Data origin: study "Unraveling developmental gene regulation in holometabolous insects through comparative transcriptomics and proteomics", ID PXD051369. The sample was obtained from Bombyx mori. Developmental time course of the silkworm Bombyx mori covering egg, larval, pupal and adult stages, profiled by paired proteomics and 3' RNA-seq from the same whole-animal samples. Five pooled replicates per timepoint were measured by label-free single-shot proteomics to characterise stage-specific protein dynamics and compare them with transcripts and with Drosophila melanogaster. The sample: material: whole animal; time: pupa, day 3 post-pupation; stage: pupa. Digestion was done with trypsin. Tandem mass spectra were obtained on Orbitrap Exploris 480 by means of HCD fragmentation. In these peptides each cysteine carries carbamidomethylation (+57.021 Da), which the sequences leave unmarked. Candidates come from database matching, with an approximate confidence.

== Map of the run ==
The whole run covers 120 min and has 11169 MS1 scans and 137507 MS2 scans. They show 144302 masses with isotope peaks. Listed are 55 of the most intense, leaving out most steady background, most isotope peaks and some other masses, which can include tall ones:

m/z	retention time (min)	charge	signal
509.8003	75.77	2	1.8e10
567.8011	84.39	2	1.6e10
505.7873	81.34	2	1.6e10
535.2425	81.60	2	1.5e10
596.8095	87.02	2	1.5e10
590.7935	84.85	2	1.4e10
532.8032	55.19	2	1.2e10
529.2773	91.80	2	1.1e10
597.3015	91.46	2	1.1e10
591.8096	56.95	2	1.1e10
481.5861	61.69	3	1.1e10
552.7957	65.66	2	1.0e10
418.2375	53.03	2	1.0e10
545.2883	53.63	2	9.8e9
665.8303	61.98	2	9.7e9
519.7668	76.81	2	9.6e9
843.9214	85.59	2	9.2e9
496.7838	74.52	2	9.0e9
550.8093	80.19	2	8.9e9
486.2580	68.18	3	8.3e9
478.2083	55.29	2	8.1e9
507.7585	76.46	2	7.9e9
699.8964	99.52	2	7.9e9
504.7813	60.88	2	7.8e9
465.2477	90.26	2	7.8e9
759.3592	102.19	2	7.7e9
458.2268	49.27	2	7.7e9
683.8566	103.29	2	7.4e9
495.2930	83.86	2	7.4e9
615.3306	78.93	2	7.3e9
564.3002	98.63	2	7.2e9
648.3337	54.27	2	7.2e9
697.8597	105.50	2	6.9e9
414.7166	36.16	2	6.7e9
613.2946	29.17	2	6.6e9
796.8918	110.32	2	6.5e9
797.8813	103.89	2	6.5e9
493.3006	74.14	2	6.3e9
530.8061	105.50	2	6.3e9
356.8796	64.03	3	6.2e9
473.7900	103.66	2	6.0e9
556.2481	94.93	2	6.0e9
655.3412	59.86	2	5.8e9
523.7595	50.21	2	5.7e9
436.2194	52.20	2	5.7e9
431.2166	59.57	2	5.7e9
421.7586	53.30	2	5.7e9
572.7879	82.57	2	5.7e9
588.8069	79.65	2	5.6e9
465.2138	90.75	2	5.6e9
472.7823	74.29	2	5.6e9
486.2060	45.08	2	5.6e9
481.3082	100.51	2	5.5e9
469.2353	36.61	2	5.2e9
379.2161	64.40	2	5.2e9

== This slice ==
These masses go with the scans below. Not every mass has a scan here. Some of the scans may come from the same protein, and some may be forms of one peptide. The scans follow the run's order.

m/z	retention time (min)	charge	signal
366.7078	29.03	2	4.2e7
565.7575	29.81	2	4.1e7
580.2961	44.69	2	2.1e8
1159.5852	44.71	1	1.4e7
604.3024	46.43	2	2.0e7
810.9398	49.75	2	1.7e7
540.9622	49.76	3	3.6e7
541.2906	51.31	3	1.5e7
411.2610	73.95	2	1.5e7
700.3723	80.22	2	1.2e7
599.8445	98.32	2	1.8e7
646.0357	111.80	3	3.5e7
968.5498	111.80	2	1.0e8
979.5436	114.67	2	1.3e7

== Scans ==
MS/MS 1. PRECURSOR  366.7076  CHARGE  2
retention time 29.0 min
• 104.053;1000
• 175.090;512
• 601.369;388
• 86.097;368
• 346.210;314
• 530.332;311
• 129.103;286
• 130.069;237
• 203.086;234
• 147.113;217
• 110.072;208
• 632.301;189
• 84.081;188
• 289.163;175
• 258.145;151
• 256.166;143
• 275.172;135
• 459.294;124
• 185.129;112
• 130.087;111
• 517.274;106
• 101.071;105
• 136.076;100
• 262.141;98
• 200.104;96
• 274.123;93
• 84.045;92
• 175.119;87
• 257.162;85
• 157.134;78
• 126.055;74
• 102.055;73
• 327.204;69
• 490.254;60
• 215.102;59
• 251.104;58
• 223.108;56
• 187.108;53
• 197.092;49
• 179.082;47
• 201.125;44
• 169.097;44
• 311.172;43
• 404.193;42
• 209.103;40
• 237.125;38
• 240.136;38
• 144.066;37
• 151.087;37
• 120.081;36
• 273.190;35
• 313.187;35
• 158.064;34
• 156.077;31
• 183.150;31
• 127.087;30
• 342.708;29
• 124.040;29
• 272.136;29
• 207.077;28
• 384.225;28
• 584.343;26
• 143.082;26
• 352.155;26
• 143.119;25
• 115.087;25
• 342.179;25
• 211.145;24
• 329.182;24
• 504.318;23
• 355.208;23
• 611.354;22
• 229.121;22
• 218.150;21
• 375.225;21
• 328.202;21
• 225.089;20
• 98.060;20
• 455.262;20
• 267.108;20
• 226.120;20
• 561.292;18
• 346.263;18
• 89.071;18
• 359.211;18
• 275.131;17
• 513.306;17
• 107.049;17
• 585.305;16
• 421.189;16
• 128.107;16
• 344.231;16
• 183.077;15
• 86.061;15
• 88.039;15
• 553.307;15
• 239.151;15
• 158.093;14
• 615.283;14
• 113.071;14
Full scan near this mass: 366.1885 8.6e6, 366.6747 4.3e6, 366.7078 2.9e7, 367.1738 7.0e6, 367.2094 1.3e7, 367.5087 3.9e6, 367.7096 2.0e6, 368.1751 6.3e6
Labelled peaks: 147.113 = y1 +K | 275.172 = y2 +Q | 346.210 = y3 +A | 459.294 = y4 +I | 530.332 = y5 +A | 601.369 = y6 +A | 203.086 = b2 +MA | 274.123 = b3 +A | 129.103 = y1-18 | 130.087 = y1-17 | 257.162 = y2-18 | 258.145 = y2-17 | 329.182 = y3-17 | 513.306 = y5-17 | 584.343 = y6-17 | 175.090 = a2 | 115.087 = int AA-28 | 143.082 = int AA | 157.134 = int AI-28 | 185.129 = int AI | 200.104 = int AQ | 256.166 = int AAI | 313.187 = int IAQ | 327.204 = int AAIA | 384.225 = int AIAQ | 84.045 = Q-17 immonium | 84.081 = K-17 immonium | 86.097 = L/I immonium | 101.071 = Q immonium | 104.053 = M immonium
Peptide call: MAAIAQK (prob. 99%)

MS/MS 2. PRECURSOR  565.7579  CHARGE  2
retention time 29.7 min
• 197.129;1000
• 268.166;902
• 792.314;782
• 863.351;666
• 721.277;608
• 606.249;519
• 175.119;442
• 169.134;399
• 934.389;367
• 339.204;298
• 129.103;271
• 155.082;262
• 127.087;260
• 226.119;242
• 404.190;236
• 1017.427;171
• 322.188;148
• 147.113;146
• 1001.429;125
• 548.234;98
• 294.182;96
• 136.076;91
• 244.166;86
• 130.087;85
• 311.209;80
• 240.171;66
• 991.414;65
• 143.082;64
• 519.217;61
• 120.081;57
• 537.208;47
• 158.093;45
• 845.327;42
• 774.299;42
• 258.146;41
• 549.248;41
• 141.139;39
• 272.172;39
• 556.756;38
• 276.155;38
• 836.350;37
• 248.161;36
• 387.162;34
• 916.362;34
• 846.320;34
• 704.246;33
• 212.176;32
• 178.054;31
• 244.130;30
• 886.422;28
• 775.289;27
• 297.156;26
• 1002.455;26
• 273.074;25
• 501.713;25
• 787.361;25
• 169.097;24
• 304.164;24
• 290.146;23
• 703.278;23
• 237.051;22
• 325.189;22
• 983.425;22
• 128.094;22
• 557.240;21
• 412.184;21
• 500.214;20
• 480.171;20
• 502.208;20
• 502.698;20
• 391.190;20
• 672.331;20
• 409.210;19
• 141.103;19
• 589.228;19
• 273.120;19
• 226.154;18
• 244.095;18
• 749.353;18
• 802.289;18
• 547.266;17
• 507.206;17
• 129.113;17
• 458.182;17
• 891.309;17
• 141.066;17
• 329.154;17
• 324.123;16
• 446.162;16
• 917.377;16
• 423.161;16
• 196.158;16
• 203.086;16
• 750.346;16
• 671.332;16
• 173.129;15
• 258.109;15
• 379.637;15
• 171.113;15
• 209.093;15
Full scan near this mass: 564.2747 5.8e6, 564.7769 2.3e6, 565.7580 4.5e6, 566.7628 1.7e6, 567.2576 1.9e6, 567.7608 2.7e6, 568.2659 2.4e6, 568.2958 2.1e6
Labelled peaks: no assignments
Peptide call: no confident match

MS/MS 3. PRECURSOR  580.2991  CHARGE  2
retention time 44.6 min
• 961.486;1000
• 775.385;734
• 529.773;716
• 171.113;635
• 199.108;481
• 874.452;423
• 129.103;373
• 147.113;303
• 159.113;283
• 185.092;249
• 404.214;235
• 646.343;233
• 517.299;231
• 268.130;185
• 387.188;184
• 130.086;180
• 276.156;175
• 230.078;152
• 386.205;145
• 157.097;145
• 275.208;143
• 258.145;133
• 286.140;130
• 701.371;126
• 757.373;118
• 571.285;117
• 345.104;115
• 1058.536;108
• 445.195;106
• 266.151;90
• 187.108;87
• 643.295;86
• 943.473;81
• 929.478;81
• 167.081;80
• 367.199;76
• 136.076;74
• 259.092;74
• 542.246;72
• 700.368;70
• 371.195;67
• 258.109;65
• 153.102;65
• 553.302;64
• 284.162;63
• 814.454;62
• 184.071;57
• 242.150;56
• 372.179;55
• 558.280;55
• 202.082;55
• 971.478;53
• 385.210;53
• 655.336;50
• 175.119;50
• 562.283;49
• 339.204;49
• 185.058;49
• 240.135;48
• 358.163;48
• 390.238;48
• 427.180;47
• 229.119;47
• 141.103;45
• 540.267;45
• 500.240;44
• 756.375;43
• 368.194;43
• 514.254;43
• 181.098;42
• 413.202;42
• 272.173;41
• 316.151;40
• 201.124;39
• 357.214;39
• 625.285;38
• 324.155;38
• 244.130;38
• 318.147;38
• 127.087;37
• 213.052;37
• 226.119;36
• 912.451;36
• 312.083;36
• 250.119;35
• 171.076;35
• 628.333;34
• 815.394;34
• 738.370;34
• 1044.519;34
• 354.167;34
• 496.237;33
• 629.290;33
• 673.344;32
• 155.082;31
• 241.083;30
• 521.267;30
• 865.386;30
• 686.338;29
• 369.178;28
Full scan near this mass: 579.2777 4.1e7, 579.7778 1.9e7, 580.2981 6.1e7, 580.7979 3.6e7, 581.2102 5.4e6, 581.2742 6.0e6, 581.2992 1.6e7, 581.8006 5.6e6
Labelled peaks: 147.113 = y1 +K | 276.156 = y2 +E | 404.214 = y3 +Q | 517.299 = y4 +I | 646.343 = y5 +E | 775.385 = y6 +E | 874.452 = y7 +V | 961.486 = y8 +S | 1058.536 = y9 +P | 529.773 = y9(2+) | 199.108 = b2 +TP | 286.140 = b3 +S | 385.210 = b4 +V | 514.254 = b5 +E | 643.295 = b6 +E | 756.375 = b7 +I | 129.103 = y1-18 | 130.086 = y1-17 | 386.205 = y3-18 | 387.188 = y3-17 | 628.333 = y5-18 | 757.373 = y6-18 | 943.473 = y8-18 | 181.098 = b2-18 | 268.130 = b3-18 | 367.199 = b4-18 | 496.237 = b5-18 | 625.285 = b6-18 | 738.370 = b7-18 | 171.113 = a2 | 258.145 = a3 | 357.214 = a4 | 157.097 = int PS-28 | 159.113 = int SV-28 | 167.081 = int PS-18 | 185.092 = int PS | 187.108 = int SV | 201.124 = int VE-28 | 229.119 = int VE | 241.083 = int EE-18 | 242.150 = int IQ | 258.109 = int QE | 259.092 = int EE | 266.151 = int PSV-18 | 284.162 = int PSV | 316.151 = int SVE | 354.167 = int EEI-18 | 358.163 = int VEE | 371.195 = int EIQ | 372.179 = int EEI | 413.202 = int PSVE | 445.195 = int SVEE | 542.246 = int PSVEE | 655.336 = int PSVEEI
Peptide call: TPSVEEIQEK (prob. 99%)

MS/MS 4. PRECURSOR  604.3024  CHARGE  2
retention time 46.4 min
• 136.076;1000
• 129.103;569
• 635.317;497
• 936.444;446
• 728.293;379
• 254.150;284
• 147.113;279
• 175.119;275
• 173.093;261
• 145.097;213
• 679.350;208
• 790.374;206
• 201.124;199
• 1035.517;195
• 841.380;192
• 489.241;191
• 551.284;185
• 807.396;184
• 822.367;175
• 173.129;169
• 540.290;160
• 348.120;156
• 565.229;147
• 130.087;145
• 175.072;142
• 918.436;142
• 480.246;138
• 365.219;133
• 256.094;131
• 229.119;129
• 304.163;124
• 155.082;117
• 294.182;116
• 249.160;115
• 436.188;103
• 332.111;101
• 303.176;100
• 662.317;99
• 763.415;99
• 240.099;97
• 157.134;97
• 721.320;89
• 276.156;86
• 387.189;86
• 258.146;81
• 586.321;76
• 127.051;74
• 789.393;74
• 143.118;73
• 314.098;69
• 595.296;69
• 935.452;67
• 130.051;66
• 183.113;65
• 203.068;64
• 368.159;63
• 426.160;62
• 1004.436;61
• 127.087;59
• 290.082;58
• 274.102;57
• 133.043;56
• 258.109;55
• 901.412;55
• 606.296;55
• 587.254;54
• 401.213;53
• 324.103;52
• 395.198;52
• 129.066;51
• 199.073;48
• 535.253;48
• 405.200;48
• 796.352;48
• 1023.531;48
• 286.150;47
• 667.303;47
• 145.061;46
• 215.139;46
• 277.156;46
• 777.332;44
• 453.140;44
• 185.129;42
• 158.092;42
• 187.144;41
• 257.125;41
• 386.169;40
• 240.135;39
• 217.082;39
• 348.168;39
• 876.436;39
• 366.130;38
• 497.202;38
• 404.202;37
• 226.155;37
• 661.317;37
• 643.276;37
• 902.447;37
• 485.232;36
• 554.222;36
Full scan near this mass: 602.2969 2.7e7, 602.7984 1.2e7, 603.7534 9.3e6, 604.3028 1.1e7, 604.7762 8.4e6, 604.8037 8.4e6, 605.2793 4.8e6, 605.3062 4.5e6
Labelled peaks: 147.113 = y1 +K | 294.182 = y2 +F | 365.219 = y3 +A | 480.246 = y4 +D | 551.284 = y5 +A | 807.396 = y7 +QQ | 404.202 = y7(2+) | 936.444 = y8 +E | 1035.517 = y9 +V | 173.093 = b2 +AT | 129.103 = y1-18 | 130.087 = y1-17 | 277.156 = y2-17 | 662.317 = y6-17 | 789.393 = y7-18 | 790.374 = y7-17 | 395.198 = y7-18(2+) | 918.436 = y8-18 | 155.082 = b2-18 | 254.150 = b3-18 | 145.097 = a2 | 595.296 = precursor-18(2+) | 258.109 = int ADA | 368.159 = int EQQ-18 | 386.169 = int EQQ
Peptide call: ATVEQQADAFK (prob. 99%)

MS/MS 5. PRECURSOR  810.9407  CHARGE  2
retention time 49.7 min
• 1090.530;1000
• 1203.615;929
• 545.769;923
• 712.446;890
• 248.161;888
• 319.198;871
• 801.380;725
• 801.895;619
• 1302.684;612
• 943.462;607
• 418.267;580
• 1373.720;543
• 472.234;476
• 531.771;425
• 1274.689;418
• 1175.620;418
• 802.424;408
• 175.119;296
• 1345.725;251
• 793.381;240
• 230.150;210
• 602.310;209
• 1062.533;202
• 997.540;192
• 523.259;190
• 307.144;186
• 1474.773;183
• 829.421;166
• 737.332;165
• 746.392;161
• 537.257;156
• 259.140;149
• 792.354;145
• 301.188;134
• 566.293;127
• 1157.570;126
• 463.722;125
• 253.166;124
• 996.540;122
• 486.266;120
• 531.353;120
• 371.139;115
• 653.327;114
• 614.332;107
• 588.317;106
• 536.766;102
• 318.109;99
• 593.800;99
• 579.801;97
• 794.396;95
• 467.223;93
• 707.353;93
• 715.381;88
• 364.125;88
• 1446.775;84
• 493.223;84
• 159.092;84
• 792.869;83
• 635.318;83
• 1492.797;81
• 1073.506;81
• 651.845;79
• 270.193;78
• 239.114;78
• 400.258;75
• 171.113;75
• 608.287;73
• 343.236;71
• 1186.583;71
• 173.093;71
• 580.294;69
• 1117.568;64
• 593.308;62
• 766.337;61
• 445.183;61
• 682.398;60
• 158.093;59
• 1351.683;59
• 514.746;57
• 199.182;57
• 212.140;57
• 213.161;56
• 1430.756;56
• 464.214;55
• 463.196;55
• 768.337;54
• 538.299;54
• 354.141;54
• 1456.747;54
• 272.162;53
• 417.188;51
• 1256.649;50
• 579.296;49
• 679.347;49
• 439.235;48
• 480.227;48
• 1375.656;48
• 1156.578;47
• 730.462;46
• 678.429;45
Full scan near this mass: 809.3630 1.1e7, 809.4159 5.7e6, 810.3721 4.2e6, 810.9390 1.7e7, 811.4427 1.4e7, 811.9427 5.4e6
Labelled peaks: 248.161 = y2 +TK | 319.198 = y3 +A | 418.267 = y4 +V | 531.353 = y5 +I | 1351.683 = y12 | 270.193 = b2 +IR | 486.266 = b4 +SE | 614.332 = b5 +Q | 715.381 = b6 +T | 829.421 = b7 +N | 943.462 = b8 +N | 472.234 = b8(2+) | 1090.530 = b9 +F | 545.769 = b9(2+) | 1203.615 = b10 +I | 602.310 = b10(2+) | 1302.684 = b11 +V | 651.845 = b11(2+) | 1373.720 = b12 +A | 1474.773 = b13 +T | 230.150 = y2-18 | 301.188 = y3-18 | 400.258 = y4-18 | 253.166 = b2-17 | 463.722 = b8-17(2+) | 1073.506 = b9-17 | 536.766 = b9-18(2+) | 537.257 = b9-17(2+) | 1186.583 = b10-17 | 593.308 = b10-18(2+) | 593.800 = b10-17(2+) | 1456.747 = b13-18 | 1062.533 = a9 | 1175.620 = a10 | 1274.689 = a11 | 1345.725 = a12 | 1446.775 = a13 | 802.424 = precursor-17(2+) | 171.113 = int VA | 173.093 = int AT | 213.161 = int IV | 272.162 = int VAT
Peptide call: IRSEQTNNFIVATK (prob. 99%)

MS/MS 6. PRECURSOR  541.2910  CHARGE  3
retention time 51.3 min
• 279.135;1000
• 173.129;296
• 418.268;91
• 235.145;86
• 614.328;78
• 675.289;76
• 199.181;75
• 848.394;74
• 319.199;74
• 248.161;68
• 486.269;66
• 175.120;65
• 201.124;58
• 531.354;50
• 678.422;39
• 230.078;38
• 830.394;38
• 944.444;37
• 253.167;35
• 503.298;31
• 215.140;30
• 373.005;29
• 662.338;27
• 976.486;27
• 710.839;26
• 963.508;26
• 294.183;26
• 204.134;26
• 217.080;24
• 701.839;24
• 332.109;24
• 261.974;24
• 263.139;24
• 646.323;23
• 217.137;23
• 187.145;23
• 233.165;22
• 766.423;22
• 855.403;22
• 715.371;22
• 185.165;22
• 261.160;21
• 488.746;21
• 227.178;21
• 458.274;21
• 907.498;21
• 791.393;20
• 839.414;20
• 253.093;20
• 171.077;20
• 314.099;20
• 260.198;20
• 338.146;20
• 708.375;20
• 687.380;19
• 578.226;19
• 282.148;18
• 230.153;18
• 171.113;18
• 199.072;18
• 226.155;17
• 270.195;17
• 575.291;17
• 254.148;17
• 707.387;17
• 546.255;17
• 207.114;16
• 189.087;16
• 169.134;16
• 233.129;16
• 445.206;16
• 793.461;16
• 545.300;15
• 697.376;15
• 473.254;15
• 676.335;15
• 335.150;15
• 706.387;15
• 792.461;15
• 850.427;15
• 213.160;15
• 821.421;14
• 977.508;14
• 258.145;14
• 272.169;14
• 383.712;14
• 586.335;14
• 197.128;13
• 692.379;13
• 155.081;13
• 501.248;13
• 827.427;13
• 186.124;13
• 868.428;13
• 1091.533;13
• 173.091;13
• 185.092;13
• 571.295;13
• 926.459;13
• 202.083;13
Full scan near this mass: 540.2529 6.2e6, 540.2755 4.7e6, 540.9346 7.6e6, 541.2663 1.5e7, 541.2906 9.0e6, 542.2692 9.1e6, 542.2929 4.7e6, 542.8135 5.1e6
Relative to scan 5, the neutral mass is about 0.98 Da heavier. Recurring here: scan 5's b2, b4, b5, b6, y2, y3, y4 and y5. Moved by the same mass, divided by the ion's charge: that scan's b7 to 830.394, b8 to 944.444, b9 to 1091.533, b9(2+) to 546.255.
Labelled peaks: 248.161 = y2 +TK | 319.199 = y3 +A | 418.268 = y4 +V | 531.354 = y5 +I | 678.422 = y6 +F | 792.461 = y7 +N | 907.498 = y8 +N(deam) | 270.195 = b2 +IR | 486.269 = b4 +SE | 614.328 = b5 +Q | 715.371 = b6 +T | 830.394 = b7 +N(deam) | 944.444 = b8 +N | 1091.533 = b9 +F | 546.255 = b9(2+) | 230.153 = y2-18 | 201.124 = y4-17(2+) | 253.167 = b2-17 | 697.376 = b6-18 | 458.274 = a4 | 586.335 = a5 | 687.380 = a6
Peptide call: IRSEQTN(deam)NFIVATK (prob. 85%) or IRSEQTNN(deam)FIVATK (prob. 10%)
Too few site-determining ions to place the modification firmly.

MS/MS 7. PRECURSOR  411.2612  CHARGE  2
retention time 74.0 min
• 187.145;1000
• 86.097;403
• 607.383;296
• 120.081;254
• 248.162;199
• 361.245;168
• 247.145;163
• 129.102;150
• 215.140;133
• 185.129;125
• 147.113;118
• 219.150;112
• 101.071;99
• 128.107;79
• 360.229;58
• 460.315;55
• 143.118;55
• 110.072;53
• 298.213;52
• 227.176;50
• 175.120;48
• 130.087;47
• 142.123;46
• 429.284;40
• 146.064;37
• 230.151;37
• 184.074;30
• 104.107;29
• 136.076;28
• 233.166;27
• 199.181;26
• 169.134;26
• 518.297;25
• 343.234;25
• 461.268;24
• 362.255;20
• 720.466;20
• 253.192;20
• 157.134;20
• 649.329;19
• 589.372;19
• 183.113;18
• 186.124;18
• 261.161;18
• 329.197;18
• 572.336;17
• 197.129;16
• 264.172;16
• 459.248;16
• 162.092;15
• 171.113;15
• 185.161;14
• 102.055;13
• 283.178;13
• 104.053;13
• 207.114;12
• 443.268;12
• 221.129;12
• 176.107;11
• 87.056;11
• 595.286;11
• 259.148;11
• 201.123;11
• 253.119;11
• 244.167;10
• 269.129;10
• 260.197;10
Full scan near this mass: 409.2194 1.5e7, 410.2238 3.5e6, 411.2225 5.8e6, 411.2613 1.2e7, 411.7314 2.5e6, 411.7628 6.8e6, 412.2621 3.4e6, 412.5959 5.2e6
Labelled peaks: 147.113 = y1 +K | 248.162 = y2 +T | 361.245 = y3 +L | 460.315 = y4 +V | 607.383 = y5 +F | 720.466 = y6 +I | 215.140 = b2 +TI | 129.102 = y1-18 | 130.087 = y1-17 | 230.151 = y2-18 | 343.234 = y3-18 | 589.372 = y5-18 | 197.129 = b2-18 | 443.268 = b4-18 | 187.145 = a2 | 219.150 = int FV-28 | 233.166 = int IF-28 | 247.145 = int FV | 261.161 = int IF | 360.229 = int IFV | 86.097 = L/I immonium | 120.081 = F immonium
Peptide call: TIFVLTK (prob. 95%)

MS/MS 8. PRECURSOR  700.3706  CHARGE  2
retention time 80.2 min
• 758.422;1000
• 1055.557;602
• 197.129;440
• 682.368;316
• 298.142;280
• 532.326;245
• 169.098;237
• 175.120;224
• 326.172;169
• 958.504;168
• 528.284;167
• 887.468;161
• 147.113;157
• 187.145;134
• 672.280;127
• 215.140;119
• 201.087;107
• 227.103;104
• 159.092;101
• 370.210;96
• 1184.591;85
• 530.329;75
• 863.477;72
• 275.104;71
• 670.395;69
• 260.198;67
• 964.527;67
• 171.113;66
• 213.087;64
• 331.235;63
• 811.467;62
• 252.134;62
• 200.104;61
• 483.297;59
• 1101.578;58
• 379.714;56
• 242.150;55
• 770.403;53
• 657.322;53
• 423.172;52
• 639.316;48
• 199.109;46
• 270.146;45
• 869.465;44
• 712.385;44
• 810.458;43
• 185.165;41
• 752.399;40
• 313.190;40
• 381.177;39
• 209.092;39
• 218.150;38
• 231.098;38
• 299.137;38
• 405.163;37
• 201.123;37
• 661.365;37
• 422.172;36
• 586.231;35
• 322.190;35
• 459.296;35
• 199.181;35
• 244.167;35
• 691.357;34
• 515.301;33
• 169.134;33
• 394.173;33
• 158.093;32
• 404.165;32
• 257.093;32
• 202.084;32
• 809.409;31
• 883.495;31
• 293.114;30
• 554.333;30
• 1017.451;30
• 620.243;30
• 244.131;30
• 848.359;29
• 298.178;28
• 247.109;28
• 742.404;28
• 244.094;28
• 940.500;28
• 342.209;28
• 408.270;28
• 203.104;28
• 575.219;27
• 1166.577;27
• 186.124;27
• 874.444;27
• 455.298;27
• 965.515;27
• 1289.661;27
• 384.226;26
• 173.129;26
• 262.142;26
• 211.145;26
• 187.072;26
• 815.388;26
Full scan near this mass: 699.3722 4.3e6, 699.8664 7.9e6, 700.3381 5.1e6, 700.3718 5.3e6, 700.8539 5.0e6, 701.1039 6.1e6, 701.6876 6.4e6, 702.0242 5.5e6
Labelled peaks: 175.120 = y1 +R | 322.190 = y2 +F | 532.326 = y4 +PL | 661.365 = y5 +E | 758.422 = y6 +P | 379.714 = y6(2+) | 887.468 = y7 +E | 958.504 = y8 +A | 1055.557 = y9 +P | 528.284 = y9(2+) | 1184.591 = y10 +E | 215.140 = b2 +LT | 158.093 = y1-17 | 515.301 = y4-17 | 869.465 = y7-18 | 940.500 = y8-18 | 1166.577 = y10-18 | 197.129 = b2-18 | 326.172 = b3-18 | 187.145 = a2 | 691.357 = precursor-17(2+) | 169.098 = int PA | 199.109 = int EP-28 | 201.087 = int AE | 203.104 = int TE-28 | 209.092 = int EP-18 | 211.145 = int PL | 213.087 = int TE-18 | 227.103 = int EP | 231.098 = int TE | 298.142 = int EPA
Peptide call: LTEPAEPEPLFR with an M+1 precursor (prob. 99%)

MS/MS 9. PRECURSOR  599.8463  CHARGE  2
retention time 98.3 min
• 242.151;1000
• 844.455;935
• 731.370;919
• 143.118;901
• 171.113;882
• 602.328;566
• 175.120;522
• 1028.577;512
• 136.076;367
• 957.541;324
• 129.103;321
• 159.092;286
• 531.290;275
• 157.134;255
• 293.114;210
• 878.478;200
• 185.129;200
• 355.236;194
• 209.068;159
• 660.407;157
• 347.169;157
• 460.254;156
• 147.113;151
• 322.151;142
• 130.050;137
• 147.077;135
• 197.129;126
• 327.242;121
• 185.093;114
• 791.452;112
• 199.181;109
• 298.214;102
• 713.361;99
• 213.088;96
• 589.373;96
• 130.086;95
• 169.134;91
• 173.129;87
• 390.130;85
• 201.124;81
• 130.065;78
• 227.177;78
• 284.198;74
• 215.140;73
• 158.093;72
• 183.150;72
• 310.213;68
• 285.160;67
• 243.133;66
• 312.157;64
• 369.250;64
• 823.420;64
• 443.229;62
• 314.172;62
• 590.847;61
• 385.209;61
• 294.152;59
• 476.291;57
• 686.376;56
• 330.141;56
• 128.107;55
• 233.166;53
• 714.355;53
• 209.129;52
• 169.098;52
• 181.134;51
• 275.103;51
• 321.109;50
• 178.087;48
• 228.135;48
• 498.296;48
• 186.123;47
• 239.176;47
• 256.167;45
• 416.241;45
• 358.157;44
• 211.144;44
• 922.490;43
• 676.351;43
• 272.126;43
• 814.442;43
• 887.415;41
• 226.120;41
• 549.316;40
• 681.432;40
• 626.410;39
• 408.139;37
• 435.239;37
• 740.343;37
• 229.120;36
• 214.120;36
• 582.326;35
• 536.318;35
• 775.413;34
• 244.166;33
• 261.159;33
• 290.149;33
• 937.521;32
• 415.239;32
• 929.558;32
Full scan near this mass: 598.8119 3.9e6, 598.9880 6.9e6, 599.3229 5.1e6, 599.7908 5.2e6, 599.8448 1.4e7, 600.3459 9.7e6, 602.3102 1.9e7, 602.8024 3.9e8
Labelled peaks: 175.120 = y1 +R | 290.149 = y2 +D | 347.169 = y3 +G | 460.254 = y4 +L | 531.290 = y5 +A | 602.328 = y6 +A | 731.370 = y7 +E | 844.455 = y8 +L | 957.541 = y9 +L | 1028.577 = y10 +A | 171.113 = b2 +AV | 242.151 = b3 +A | 355.236 = b4 +L | 158.093 = y1-17 | 330.141 = y3-17 | 443.229 = y4-17 | 713.361 = y7-18 | 143.118 = a2 | 327.242 = a4 | 157.134 = int AL-28 | 185.129 = int AL | 199.181 = int LL-28 | 215.140 = int LE-28 | 227.177 = int LL | 243.133 = int LE | 256.167 = int AAL | 272.126 = int EAA | 284.198 = int VAL | 298.214 = int ALL | 314.172 = int LEA | 385.209 = int LEAA
Peptide call: AVALLEAALGDR (prob. 99%)

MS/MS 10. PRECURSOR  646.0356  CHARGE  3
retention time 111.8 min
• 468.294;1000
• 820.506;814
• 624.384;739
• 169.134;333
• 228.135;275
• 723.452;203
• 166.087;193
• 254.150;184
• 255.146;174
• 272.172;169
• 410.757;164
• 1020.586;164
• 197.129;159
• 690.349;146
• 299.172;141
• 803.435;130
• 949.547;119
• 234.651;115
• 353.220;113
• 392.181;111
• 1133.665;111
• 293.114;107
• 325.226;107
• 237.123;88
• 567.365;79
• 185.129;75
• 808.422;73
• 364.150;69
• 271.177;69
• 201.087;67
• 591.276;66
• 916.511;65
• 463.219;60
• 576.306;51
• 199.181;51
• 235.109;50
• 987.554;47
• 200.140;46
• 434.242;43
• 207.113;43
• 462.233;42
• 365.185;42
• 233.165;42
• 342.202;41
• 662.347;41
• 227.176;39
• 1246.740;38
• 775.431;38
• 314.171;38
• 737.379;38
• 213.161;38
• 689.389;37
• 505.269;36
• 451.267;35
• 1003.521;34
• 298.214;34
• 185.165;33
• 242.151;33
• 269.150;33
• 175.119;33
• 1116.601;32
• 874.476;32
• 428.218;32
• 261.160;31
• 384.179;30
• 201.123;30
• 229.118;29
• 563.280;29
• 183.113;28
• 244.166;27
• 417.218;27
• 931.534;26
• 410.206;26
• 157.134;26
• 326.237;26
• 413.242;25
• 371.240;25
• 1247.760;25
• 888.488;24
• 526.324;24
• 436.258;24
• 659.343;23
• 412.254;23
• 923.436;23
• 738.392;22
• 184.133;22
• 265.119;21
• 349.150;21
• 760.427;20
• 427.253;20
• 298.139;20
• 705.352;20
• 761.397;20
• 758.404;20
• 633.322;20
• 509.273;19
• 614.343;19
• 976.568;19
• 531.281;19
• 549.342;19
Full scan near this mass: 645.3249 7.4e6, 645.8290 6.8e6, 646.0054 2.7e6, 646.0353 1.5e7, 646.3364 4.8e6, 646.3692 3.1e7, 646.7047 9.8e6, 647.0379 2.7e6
Labelled peaks: 175.119 = y1 +R | 272.172 = y2 +P | 371.240 = y3 +V | 468.294 = y4 +P | 234.651 = y4(2+) | 567.365 = y5 +V | 624.384 = y6 +G | 723.452 = y7 +V | 820.506 = y8 +P | 410.757 = y8(2+) | 949.547 = y9 +E | 1020.586 = y10 +A | 1133.665 = y11 +L | 228.135 = b3 +GGL | 299.172 = b4 +A | 462.233 = b5 +Y | 591.276 = b6 +E | 690.349 = b7 +V | 803.435 = b8 +I | 916.511 = b9 +L | 987.554 = b10 +A | 1116.601 = b11 +E | 255.146 = y2-17 | 451.267 = y4-17 | 931.534 = y9-18 | 200.140 = a3 | 271.177 = a4 | 434.242 = a5 | 563.280 = a6 | 157.134 = int LA-28 | 169.134 = int PV-28 | 185.129 = int LA | 185.165 = int VI-28 | 197.129 = int PV | 199.181 = int IL-28 | 201.087 = int AE | 201.123 = int EV-28 | 207.113 = int AY-28 | 213.161 = int VI | 227.176 = int IL | 229.118 = int EV | 235.109 = int AY | 242.151 = int GLA | 254.150 = int PVG | 265.119 = int YE-28 | 293.114 = int YE | 298.139 = int AEP | 298.214 = int ILA | 314.171 = int LAE | 342.202 = int EVI | 353.220 = int PVGV | 364.150 = int AYE | 392.181 = int YEV | 427.253 = int ILAE | 463.219 = int AYEV | 505.269 = int YEVI | 549.342 = int PVGVPV
Peptide call: GGLAYEVILAEPVGVPVPR (prob. 99%)

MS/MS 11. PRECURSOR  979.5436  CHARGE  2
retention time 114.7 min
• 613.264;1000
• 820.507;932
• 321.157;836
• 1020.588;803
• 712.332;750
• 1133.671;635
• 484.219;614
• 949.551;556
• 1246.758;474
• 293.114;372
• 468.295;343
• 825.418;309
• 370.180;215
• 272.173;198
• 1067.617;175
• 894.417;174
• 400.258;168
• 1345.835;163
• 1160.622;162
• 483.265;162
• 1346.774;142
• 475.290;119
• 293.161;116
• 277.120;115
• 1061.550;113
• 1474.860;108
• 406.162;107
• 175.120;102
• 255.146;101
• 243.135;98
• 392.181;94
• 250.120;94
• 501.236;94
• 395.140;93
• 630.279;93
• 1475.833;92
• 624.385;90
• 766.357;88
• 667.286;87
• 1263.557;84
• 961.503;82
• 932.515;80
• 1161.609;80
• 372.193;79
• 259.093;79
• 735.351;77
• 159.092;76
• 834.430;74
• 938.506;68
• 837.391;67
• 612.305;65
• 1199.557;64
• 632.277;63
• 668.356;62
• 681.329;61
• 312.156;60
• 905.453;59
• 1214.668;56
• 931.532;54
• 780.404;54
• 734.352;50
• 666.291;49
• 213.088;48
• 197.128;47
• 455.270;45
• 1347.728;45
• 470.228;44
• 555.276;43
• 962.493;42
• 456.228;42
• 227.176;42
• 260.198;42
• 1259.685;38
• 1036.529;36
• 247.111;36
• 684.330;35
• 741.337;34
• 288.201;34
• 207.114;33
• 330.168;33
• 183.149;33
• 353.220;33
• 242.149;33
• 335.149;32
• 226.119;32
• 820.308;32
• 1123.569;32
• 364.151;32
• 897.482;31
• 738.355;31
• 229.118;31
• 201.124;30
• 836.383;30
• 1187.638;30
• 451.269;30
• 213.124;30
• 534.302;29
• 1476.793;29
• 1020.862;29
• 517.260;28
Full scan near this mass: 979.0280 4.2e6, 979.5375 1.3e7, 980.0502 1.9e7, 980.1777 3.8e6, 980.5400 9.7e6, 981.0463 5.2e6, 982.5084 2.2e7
Labelled peaks: no assignments
Peptide call: none found

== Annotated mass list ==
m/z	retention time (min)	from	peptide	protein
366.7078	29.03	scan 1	MAAIAQK	Stathmin (A0A8R2C7C4)
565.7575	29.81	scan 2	no label	-
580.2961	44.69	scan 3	TPSVEEIQEK	Stathmin (A0A8R2C7C4)
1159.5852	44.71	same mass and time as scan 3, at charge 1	TPSVEEIQEK	Stathmin (A0A8R2C7C4)
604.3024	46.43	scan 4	ATVEQQADAFK	Dynamin-like GTPase OPA1, mitochondrial (A0A8R2DJB1)
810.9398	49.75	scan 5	IRSEQTNNFIVATK	Stathmin (A0A8R2C7C4)
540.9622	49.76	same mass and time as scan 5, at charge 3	IRSEQTNNFIVATK	Stathmin (A0A8R2C7C4)
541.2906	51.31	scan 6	IRSEQTN(deam)NFIVATK (site uncertain)	Stathmin (A0A8R2C7C4)
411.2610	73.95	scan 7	TIFVLTK	Dynamin-like GTPase OPA1, mitochondrial (A0A8R2DJB1)
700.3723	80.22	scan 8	LTEPAEPEPLFR with an M+1 precursor	Dynamin-like GTPase OPA1, mitochondrial (A0A8R2DJB1)
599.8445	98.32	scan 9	AVALLEAALGDR	Dynamin-like GTPase OPA1, mitochondrial (A0A8R2DJB1)
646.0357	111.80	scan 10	GGLAYEVILAEPVGVPVPR	Stathmin (A0A8R2C7C4)
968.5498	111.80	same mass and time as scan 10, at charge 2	GGLAYEVILAEPVGVPVPR	Stathmin (A0A8R2C7C4)
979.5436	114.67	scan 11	no label	-

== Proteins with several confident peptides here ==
- Scans 1, 3, 5, 6 and 10: 4 peptides of Stathmin (692907, A0A8R2C7C4). These scans cover residues 62-80, 88-97, 113-119 and 129-142 of its 335 residues.
- Scans 4, 7, 8 and 9: 4 peptides of Dynamin-like GTPase OPA1, mitochondrial (A0A8R2DJB1). These scans cover residues 449-455, 545-555, 699-710 and 756-767 of its 967 residues.